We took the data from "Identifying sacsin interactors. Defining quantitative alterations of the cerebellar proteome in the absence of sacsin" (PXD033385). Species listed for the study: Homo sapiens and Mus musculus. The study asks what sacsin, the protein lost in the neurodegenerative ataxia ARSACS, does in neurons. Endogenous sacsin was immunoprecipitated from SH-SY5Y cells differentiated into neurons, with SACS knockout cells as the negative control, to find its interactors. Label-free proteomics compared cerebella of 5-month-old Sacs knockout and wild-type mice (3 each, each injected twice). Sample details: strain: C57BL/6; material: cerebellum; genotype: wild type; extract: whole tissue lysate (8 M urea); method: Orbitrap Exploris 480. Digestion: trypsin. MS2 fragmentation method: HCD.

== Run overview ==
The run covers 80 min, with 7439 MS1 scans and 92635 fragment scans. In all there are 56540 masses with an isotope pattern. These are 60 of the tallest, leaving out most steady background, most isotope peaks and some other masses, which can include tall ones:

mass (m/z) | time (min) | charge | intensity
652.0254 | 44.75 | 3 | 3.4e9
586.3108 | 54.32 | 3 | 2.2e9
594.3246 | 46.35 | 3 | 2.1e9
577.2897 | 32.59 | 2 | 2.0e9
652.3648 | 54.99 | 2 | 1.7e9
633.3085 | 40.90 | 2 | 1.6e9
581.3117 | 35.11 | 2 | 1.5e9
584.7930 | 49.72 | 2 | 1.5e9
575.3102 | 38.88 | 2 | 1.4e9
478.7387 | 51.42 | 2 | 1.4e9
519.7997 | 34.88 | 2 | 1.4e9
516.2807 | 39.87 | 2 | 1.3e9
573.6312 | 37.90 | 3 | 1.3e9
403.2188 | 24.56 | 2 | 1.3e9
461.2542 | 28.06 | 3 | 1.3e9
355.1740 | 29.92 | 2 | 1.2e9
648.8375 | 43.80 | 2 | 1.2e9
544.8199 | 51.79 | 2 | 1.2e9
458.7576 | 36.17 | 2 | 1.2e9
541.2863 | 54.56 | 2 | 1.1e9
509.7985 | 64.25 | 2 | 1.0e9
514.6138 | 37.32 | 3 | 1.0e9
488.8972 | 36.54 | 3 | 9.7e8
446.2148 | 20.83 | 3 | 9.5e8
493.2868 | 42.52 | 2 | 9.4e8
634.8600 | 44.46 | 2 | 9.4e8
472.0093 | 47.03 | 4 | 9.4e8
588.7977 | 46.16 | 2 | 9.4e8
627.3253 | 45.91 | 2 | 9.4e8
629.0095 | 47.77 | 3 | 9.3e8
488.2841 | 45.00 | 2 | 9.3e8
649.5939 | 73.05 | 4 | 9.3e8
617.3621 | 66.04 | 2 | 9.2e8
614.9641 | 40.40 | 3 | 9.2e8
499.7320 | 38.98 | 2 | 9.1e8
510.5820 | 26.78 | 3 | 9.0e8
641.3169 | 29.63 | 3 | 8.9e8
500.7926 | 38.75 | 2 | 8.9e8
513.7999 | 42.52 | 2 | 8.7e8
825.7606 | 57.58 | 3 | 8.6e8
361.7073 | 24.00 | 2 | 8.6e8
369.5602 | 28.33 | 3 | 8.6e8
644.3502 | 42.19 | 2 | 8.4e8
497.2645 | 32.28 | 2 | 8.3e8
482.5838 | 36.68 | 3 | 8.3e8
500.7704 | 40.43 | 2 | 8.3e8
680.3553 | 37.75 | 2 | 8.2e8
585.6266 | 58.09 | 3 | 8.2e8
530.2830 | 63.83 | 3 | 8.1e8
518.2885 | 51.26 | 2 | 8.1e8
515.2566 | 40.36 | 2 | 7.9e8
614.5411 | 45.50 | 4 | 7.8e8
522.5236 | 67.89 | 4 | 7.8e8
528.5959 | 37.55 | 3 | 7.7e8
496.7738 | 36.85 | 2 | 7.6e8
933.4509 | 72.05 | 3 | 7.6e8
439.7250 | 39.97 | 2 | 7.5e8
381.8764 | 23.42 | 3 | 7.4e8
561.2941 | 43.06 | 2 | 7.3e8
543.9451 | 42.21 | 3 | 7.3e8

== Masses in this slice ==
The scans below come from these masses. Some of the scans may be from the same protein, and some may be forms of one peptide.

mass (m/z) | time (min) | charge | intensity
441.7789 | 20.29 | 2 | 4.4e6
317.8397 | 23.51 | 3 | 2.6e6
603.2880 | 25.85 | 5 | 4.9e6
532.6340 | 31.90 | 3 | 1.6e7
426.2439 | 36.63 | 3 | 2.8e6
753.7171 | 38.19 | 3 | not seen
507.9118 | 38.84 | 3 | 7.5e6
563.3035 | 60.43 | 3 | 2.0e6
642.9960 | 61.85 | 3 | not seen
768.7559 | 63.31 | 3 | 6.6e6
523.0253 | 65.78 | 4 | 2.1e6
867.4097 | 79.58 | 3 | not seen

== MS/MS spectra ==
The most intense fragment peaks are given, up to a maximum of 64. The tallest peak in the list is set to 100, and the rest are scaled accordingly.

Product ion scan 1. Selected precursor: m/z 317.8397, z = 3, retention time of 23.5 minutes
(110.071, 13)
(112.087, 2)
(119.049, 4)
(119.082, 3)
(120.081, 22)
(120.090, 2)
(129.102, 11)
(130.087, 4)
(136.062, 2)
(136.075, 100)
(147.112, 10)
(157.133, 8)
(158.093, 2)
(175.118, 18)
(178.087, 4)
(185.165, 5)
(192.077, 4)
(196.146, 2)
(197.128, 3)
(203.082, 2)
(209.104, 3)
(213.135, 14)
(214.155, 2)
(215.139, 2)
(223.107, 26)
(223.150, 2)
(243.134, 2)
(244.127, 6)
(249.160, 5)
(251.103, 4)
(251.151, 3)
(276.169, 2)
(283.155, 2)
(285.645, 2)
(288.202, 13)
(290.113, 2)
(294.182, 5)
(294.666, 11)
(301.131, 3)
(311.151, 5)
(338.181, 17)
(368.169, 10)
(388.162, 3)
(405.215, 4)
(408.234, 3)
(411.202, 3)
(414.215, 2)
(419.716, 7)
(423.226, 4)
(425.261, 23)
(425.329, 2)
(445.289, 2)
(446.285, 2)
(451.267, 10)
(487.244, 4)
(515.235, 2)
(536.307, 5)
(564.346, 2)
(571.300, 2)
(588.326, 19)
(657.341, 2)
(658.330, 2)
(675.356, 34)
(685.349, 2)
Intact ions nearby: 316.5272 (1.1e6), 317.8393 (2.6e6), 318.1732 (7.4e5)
Sequence: IYSYHLR [99%]
From: E3 ubiquitin-protein ligase TRIM32 (Trim32, Q8CH72)
Ions assigned: 136.075: Y immonium, 675.356: y(5), 223.107: int YS-CO, 425.261: y(3), 588.326: y(4), 175.118: y(1), 338.181: y(5)^2+, 213.135: y(3)^2+, 288.202: y(2), 110.071: H immonium, 294.666: y(4)^2+, 419.716: y(6)^2+, 249.160: a(2), 251.103: int YS, 411.202: y(6)-NH3^2+, 301.131: int YH, 408.234: y(3)-NH3, 251.151: int HL, 388.162: int SYH, 658.330: y(5)-NH3, 414.215: int YHL, 571.300: y(4)-NH3, 112.087: R-NH3 immonium, 158.093: y(1)-NH3, 657.341: y(5)-H2O

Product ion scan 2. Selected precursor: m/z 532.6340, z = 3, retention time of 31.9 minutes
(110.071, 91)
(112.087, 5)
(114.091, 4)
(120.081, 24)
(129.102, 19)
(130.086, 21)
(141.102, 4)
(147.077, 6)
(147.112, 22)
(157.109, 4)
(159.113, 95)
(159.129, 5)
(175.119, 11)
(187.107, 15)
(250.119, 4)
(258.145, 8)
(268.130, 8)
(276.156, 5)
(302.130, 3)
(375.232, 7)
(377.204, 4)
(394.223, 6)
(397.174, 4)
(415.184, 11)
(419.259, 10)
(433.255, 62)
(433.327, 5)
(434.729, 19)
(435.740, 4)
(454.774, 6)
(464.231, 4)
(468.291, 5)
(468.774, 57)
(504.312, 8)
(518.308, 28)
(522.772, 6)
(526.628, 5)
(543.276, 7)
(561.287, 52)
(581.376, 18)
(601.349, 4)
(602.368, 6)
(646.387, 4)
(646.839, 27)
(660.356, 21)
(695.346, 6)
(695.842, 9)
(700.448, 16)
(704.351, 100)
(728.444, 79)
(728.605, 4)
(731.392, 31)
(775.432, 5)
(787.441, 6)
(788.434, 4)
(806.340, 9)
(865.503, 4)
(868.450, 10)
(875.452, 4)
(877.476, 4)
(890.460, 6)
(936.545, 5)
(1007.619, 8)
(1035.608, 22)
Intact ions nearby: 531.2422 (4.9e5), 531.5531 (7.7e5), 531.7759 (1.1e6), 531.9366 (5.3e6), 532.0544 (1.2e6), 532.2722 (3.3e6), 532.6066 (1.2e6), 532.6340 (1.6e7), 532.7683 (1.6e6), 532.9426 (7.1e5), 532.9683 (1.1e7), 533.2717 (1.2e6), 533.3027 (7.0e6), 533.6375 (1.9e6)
Sequence: RPLTLFHAVPSTEK [99%]
From: Rho GTPase-activating protein 26 (Arhgap26, Q6ZQ82)
Ions assigned: 110.071: H immonium, 728.444: b(6), 433.255: b(7)^2+, 468.774: b(8)^2+, 561.287: y(5), 731.392: y(7), 518.308: b(9)^2+, 120.081: F immonium, 147.112: y(1), 1035.608: b(9), 660.356: y(6), 130.086: y(1)-NH3, 129.102: y(1)-H2O, 434.729: y(8)^2+, 581.376: b(5), 700.448: a(6), 415.184: int PSTE, 175.119: b(3)-H2O^2+, 868.450: y(8), 258.145: y(2)-H2O, 1007.619: a(9), 543.276: y(5)-H2O, 526.628: precursor-H2O^3+, 276.156: y(2), 112.087: R-NH3 immonium, 468.291: b(4), 936.545: b(8), 865.503: b(7), 601.349: b(11)-H2O^2+, 464.231: y(4), 377.204: y(3)

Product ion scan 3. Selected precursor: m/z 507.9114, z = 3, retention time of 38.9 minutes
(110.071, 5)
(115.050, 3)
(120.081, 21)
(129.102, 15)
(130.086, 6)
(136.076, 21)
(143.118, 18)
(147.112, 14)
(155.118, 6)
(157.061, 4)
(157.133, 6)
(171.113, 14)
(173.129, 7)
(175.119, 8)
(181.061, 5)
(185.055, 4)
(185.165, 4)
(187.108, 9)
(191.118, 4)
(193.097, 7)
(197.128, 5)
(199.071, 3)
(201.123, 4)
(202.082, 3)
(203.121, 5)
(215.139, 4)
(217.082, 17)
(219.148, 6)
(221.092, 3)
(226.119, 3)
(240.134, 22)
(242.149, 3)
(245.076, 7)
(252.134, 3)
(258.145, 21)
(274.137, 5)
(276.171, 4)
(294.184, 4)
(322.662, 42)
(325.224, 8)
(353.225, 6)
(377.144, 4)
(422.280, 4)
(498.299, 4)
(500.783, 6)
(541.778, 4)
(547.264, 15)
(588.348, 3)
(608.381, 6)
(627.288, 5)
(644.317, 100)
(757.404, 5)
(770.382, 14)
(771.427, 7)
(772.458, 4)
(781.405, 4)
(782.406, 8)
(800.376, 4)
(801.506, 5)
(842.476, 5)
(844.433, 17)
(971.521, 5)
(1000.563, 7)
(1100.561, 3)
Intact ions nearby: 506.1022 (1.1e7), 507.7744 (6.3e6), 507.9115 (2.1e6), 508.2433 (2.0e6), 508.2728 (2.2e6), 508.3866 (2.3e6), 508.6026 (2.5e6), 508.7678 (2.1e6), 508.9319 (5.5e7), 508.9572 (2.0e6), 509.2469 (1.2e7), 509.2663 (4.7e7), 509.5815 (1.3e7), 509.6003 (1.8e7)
Sequence: SNGYEEAYSVFKK [98%]
From: Platelet-activating factor acetylhydrolase IB subunit beta (Pafah1b1, P63005)
Ions assigned: 120.081: F immonium, 136.076: Y immonium, 129.102: y(1)-H2O, 147.112: y(1), 130.086: y(1)-NH3, 608.381: y(5), 842.476: y(7), 971.521: y(8), 422.280: y(3), 541.778: y(9)-H2O^2+, 185.055: b(2)-NH3, 1100.561: y(9), 202.082: b(2)

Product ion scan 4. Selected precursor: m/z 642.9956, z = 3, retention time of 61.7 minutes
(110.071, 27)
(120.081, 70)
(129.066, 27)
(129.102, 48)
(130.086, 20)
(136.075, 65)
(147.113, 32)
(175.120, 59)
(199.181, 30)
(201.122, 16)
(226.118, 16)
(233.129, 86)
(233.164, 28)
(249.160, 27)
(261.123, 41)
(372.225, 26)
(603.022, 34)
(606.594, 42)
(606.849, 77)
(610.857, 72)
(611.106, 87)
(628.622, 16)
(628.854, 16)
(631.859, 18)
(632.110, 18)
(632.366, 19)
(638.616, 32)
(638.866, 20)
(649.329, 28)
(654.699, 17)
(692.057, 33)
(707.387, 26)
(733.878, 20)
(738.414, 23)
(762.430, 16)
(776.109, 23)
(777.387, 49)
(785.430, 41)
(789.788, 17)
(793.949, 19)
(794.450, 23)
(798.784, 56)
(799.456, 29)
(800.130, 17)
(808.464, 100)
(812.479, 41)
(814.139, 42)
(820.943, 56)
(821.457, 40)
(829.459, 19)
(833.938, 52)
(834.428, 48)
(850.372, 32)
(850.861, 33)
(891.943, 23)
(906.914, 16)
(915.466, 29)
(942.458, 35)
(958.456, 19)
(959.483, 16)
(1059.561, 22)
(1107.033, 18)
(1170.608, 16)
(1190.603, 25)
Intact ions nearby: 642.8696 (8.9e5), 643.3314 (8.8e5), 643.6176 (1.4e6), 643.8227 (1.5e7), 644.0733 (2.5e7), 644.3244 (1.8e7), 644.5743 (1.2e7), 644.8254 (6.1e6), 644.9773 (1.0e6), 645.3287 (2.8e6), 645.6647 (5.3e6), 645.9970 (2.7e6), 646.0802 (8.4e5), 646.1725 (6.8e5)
Sequence: PYLSYLMEFRSPAPQK [99%]
From: Coronin-2B (Coro2b, Q8BH44)
Ions assigned: 233.129: a(2), 120.081: F immonium, 136.075: Y immonium, 833.938: y(14)^2+, 777.387: y(13)^2+, 129.102: y(1)-H2O, 261.123: b(2), 147.113: y(1), 915.466: y(15)^2+, 372.225: y(3), 1190.603: y(10), 1059.561: y(9), 733.878: y(12)^2+, 130.086: y(1)-NH3

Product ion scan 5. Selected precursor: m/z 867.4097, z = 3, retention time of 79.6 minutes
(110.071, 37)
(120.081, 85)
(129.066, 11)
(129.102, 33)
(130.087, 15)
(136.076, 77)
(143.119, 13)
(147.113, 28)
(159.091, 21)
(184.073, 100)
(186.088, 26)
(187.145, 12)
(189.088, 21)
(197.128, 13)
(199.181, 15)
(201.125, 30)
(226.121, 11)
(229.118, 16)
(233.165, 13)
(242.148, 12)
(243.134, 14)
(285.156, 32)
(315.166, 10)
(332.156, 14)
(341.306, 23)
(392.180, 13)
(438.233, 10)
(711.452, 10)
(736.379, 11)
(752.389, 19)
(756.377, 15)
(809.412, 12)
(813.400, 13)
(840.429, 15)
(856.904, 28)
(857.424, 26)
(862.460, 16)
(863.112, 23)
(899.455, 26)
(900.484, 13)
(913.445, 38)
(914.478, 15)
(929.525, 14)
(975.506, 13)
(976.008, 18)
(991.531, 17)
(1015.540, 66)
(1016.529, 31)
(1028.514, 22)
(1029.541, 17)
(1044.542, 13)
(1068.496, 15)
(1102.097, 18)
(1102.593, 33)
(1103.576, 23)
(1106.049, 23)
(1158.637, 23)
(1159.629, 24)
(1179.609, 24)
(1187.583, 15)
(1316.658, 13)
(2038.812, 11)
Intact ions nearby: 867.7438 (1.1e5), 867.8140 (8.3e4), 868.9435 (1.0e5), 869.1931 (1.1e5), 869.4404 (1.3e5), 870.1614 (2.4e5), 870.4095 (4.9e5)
Sequence: unidentified

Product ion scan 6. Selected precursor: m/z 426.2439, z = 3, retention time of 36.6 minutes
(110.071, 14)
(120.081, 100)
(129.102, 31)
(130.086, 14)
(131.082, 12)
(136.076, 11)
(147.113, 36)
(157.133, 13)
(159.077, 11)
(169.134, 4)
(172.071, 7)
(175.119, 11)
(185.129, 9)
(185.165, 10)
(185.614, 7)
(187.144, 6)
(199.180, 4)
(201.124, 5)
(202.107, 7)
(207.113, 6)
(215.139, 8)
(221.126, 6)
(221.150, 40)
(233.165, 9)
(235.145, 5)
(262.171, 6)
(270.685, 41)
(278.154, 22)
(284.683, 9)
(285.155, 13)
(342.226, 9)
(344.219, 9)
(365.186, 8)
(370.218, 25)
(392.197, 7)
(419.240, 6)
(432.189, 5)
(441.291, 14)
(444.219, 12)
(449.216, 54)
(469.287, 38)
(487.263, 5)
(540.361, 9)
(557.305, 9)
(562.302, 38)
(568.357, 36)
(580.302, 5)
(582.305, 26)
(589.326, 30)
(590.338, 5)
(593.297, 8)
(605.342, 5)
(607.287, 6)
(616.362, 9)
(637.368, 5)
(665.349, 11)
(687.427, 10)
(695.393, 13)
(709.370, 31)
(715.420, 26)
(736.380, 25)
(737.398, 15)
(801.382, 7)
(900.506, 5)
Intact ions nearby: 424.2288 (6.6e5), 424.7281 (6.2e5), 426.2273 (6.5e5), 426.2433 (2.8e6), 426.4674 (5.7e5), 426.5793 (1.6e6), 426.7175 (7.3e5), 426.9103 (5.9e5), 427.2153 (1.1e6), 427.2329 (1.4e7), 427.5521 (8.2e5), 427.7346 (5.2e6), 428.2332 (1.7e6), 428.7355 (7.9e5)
Sequence: VNRVVFLGNMK [99%]
From: Coronin-2B (Coro2b, Q8BH44)
Ions assigned: 120.081: F immonium, 449.216: y(4), 562.302: y(5), 469.287: b(4), 147.113: y(1), 568.357: b(5), 709.370: y(6), 129.102: y(1)-H2O, 589.326: y(10)^2+, 715.420: b(6), 370.218: b(3), 278.154: y(2), 441.291: a(4), 130.086: y(1)-NH3, 285.155: int LGN, 687.427: a(6), 342.226: a(3), 540.361: a(5), 284.683: b(5)^2+, 557.305: b(10)-NH3^2+, 392.197: y(3), 172.071: int GN, 185.614: b(3)^2+, 432.189: y(4)-NH3, 235.145: b(4)^2+

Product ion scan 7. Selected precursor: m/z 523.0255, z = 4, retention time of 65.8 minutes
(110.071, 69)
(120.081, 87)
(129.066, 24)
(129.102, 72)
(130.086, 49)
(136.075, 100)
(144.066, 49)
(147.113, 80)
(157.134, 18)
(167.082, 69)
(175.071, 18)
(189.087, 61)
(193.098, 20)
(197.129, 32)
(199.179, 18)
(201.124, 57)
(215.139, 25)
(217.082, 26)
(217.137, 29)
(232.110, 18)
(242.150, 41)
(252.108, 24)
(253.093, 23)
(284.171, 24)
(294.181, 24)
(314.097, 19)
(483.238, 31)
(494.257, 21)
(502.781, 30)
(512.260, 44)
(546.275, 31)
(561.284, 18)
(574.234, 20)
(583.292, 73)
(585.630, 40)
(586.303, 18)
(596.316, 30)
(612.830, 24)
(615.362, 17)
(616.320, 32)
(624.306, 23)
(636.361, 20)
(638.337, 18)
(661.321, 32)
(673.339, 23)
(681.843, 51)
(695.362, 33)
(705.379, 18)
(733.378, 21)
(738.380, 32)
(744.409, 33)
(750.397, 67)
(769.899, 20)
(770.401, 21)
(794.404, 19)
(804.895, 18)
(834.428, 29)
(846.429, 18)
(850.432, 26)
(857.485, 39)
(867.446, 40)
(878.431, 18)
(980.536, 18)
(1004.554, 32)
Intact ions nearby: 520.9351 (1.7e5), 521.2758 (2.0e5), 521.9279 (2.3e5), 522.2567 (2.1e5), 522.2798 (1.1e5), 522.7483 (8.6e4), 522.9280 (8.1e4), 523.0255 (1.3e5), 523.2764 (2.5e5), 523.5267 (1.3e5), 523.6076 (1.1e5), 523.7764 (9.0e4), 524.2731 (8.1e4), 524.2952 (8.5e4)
Sequence: QMLQLLMNHLANVANNHK [98%]
From: Rho GTPase-activating protein 26 (Arhgap26, Q6ZQ82)
Ions assigned: 147.113: y(1), 583.292: y(5), 129.102: y(1)-H2O, 110.071: H immonium, 681.843: y(12)^2+, 130.086: y(1)-NH3, 512.260: y(4), 867.446: y(8), 695.362: b(12)-H2O^2+, 616.320: y(11)^2+, 738.380: y(13)^2+, 483.238: b(4)-H2O, 546.275: b(9)-H2O^2+, 596.316: b(5)-H2O, 850.432: y(8)-NH3, 284.171: y(2), 232.110: a(2), 980.536: y(9), 638.337: b(11)-H2O^2+, 846.429: b(15)^2+

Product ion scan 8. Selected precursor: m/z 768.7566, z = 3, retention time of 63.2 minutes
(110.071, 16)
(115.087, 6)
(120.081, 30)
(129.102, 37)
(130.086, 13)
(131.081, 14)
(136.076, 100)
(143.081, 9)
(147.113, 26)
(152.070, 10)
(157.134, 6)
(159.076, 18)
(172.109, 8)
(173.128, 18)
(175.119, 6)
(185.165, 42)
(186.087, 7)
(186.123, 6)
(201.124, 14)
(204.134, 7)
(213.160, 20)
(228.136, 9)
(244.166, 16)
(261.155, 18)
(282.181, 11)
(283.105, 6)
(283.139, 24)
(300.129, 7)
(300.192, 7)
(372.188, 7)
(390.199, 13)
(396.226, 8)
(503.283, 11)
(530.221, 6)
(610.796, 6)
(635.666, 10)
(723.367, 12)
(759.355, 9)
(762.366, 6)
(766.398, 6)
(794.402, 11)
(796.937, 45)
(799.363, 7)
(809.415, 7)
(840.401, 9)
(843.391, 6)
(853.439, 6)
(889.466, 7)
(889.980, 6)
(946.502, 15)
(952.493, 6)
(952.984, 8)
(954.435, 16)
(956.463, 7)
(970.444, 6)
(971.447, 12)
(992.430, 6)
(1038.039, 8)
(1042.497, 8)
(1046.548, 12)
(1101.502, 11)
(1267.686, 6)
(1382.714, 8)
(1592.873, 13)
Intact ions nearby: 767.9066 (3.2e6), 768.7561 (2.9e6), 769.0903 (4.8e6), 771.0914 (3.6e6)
Sequence: IVSINGQPLDGLSHTDAVNLLK [90%]
From: InaD-like protein (Patj, Q63ZW7)
Ions assigned: 796.937: y(15)^2+, 185.165: a(2), 129.102: y(1)-H2O, 147.113: y(1), 283.139: int GQP, 213.160: b(2), 110.071: H immonium, 244.166: y(4)^2+, 946.502: y(18)^2+, 130.086: y(1)-NH3, 1592.873: y(15), 1046.548: y(20)^2+, 282.181: b(3)-H2O, 1382.714: y(13), 1038.039: y(20)-NH3^2+, 396.226: int GQPL, 300.129: int NGQ, 300.192: b(3), 889.466: y(17)^2+, 372.188: int SING, 1267.686: y(12)

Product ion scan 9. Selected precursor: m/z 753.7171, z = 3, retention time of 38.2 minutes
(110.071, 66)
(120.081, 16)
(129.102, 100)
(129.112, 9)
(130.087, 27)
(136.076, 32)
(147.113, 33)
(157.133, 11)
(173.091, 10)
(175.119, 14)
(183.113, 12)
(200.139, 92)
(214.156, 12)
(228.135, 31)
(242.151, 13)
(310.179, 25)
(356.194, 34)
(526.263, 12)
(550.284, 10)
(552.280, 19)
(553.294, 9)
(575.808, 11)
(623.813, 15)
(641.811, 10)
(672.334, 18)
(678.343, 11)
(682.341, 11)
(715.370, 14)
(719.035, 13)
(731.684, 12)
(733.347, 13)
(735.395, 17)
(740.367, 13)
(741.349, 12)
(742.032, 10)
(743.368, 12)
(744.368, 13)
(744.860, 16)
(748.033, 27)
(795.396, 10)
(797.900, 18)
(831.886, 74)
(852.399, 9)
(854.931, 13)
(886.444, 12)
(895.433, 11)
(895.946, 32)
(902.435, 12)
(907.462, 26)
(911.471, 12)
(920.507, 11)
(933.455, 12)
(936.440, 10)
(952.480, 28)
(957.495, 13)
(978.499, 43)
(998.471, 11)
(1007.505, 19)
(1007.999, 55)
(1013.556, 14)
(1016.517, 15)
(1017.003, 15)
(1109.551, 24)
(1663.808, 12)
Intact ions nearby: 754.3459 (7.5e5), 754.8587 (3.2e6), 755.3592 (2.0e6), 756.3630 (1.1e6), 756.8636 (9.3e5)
Sequence: NIQIKPMSTHMANQINQYK [99%]
From: Isoform 2 of Calcium-activated potassium channel subunit alpha-1 (Kcnma1, Q08460-2) (or a close relative)
Ions assigned: 129.102: y(1)-H2O, 200.139: a(2), 831.886: y(14)^2+, 110.071: H immonium, 1007.999: y(17)-NH3^2+, 978.499: y(8), 356.194: b(3), 147.113: y(1), 136.076: Y immonium, 895.946: y(15)^2+, 228.135: b(2), 952.480: y(16)^2+, 748.033: precursor-NH3^3+, 130.087: y(1)-NH3, 907.462: y(7), 310.179: y(2), 1109.551: y(9), 552.280: y(4), 1007.505: y(17)-H2O^2+, 797.900: b(14)^2+, 623.813: y(10)^2+, 1016.517: y(17)^2+, 1013.556: b(9), 242.151: int IQ, 214.156: int IQ-CO, 911.471: b(16)^2+, 575.808: b(10)^2+

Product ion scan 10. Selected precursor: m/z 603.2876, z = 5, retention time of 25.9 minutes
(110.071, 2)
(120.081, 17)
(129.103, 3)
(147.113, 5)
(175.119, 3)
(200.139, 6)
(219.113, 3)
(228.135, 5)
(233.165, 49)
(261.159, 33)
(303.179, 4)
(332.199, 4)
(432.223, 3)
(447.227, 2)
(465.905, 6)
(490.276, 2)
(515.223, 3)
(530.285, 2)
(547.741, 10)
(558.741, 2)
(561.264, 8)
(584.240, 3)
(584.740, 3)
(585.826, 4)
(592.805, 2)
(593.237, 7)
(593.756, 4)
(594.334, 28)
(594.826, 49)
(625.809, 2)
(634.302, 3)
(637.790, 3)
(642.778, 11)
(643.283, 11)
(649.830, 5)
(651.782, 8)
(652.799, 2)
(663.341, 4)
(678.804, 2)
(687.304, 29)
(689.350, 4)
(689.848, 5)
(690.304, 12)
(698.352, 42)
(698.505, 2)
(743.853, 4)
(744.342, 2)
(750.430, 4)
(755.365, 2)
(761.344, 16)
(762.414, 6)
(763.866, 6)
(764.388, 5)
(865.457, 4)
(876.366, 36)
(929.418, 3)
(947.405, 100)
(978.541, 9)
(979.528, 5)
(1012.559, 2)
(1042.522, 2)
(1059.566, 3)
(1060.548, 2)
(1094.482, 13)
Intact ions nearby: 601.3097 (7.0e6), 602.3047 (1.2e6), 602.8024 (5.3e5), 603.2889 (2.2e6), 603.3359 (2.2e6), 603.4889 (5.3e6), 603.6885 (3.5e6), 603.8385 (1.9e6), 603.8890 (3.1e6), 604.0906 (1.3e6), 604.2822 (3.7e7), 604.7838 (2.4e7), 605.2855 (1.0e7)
Sequence: TMHGHDHNVSSVAIMPNGDHIVSASRDK [90%]
From: Platelet-activating factor acetylhydrolase IB subunit beta (Pafah1b1, P63005)
Ions assigned: 698.352: y(13)^2+, 687.304: b(13)^2+, 643.283: b(12)-NH3^2+, 642.778: b(12)-H2O^2+, 651.782: b(12)^2+, 593.237: b(11)-H2O^2+, 763.866: y(14)^2+, 762.414: y(7), 465.905: y(13)^3+, 147.113: y(1), 689.848: y(13)-NH3^2+, 649.830: y(12)^2+, 689.350: y(13)-H2O^2+, 663.341: y(6), 743.853: b(14)^2+, 129.103: y(1)-H2O, 515.223: b(9)^2+, 592.805: y(11)^2+, 558.741: b(10)^2+, 110.071: H immonium, 1012.559: y(9), 678.804: b(13)-NH3^2+, 755.365: y(14)-NH3^2+
Probable co-eluting peptide: LFADAEEEQR, charge 2, m/z 604.28; its peaks: 175.119: y(1), 261.159: b(2), 303.179: y(2), 332.199: b(3), 432.223: y(3), 447.227: b(4), 561.264: y(4), 690.304: y(5), 761.344: y(6), 876.366: y(7), 947.405: y(8), 1094.482: y(9)

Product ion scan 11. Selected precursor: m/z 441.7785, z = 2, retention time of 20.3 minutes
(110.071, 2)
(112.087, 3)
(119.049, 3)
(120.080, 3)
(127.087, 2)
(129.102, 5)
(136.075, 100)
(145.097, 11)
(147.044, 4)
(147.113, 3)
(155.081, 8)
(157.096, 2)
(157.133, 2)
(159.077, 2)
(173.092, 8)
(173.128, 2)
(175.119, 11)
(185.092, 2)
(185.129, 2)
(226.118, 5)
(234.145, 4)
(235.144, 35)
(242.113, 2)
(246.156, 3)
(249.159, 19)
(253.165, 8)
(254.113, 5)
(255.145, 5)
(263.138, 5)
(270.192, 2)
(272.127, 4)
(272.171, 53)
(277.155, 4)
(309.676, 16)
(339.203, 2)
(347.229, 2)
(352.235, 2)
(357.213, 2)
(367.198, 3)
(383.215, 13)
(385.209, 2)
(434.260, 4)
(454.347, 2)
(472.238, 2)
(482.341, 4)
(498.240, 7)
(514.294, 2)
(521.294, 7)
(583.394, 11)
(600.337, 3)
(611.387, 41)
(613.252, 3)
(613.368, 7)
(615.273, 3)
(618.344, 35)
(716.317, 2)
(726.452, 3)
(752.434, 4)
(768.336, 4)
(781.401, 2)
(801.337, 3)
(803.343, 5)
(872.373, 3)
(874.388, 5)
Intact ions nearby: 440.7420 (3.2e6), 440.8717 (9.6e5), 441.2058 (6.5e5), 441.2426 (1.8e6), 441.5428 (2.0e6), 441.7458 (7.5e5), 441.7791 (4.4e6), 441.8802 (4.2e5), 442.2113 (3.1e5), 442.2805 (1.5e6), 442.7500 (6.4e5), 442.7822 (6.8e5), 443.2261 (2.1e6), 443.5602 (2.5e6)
Sequence: LRVIEPR [75%]; alternatively something unlisted [25%]
From: Coronin-2B (Coro2b, Q8BH44), if the peptide is right
Ions assigned: 272.171: y(2), 611.387: b(5), 175.119: y(1), 583.394: a(5), 253.165: b(2)-NH3, 613.368: y(5), 255.145: y(2)-NH3, 752.434: y(6)-NH3, 482.341: b(4), 112.087: R-NH3 immonium, 270.192: b(2), 514.294: y(4), 454.347: a(4), 352.235: b(3)-NH3
Probable co-eluting peptide: VYPSSLSK, charge 2, m/z 440.74; its peaks: 147.113: y(1), 234.145: y(2), 263.138: b(2), 347.229: y(3), 434.260: y(4), 521.294: y(5), 618.344: y(6)

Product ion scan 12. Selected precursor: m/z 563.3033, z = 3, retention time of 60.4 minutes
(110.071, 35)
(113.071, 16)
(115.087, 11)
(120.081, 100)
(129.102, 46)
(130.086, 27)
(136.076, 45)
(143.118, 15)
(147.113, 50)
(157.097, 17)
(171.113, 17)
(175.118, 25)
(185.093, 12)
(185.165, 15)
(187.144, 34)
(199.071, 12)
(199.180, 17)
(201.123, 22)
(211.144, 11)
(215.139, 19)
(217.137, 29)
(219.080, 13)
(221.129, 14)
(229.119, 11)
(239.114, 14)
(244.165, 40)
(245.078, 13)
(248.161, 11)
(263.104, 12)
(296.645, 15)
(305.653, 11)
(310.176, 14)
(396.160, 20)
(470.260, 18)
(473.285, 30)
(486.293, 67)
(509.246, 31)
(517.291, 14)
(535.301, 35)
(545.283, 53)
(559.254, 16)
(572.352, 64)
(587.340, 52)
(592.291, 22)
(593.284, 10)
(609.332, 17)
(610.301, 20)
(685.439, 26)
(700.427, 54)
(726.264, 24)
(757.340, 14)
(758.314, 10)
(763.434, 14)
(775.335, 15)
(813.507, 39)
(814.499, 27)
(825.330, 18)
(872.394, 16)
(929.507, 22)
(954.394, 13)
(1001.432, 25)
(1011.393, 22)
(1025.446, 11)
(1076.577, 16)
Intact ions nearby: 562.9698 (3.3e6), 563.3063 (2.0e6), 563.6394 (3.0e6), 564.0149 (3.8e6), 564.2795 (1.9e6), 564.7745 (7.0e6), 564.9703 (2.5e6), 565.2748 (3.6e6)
Sequence: MIENASEVLITPLEK at M+1 [99%]
From: Rho GTPase-activating protein 26 (Arhgap26, Q6ZQ82)
Ions assigned: 486.293: y(4), 700.427: y(6), 587.340: y(5), 147.113: y(1), 129.102: y(1)-H2O, 813.507: y(7), 217.137: a(2), 130.086: y(1)-NH3, 559.254: b(5), 775.335: b(7)

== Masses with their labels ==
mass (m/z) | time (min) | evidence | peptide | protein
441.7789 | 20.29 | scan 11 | LRVIEPR (uncertain) | Coro2b, if the peptide is right
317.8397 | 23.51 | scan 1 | IYSYHLR | Trim32
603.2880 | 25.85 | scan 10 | TMHGHDHNVSSVAIMPNGDHIVSASRDK | Pafah1b1
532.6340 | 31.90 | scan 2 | RPLTLFHAVPSTEK | Arhgap26
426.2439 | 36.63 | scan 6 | VNRVVFLGNMK | Coro2b
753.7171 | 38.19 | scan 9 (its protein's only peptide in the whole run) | NIQIKPMSTHMANQINQYK | Kcnma1 (or a close relative) (rests on one peptide)
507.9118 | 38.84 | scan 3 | SNGYEEAYSVFKK | Pafah1b1
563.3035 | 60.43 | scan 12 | MIENASEVLITPLEK at M+1 | Arhgap26
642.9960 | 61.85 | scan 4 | PYLSYLMEFRSPAPQK | Coro2b
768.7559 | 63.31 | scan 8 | IVSINGQPLDGLSHTDAVNLLK | Patj
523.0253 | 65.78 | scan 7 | QMLQLLMNHLANVANNHK | Arhgap26
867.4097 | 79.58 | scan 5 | not assigned | -

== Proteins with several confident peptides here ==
- Scans 2, 7 and 12: 3 peptides of Rho GTPase-activating protein 26 (Arhgap26, Q6ZQ82). These scans cover residues 104-118, 502-519 and 599-612 of its 814 residues.
- Scans 3 and 10: 2 peptides of Platelet-activating factor acetylhydrolase IB subunit beta (Pafah1b1, P63005). These scans cover residues 21-33 and 187-214 of its 410 residues.
- Scans 4 and 6: 2 peptides of Coronin-2B (Coro2b, Q8BH44). These scans cover residues 225-235 and 305-320 of its 480 residues. Scan 11 may belong here too.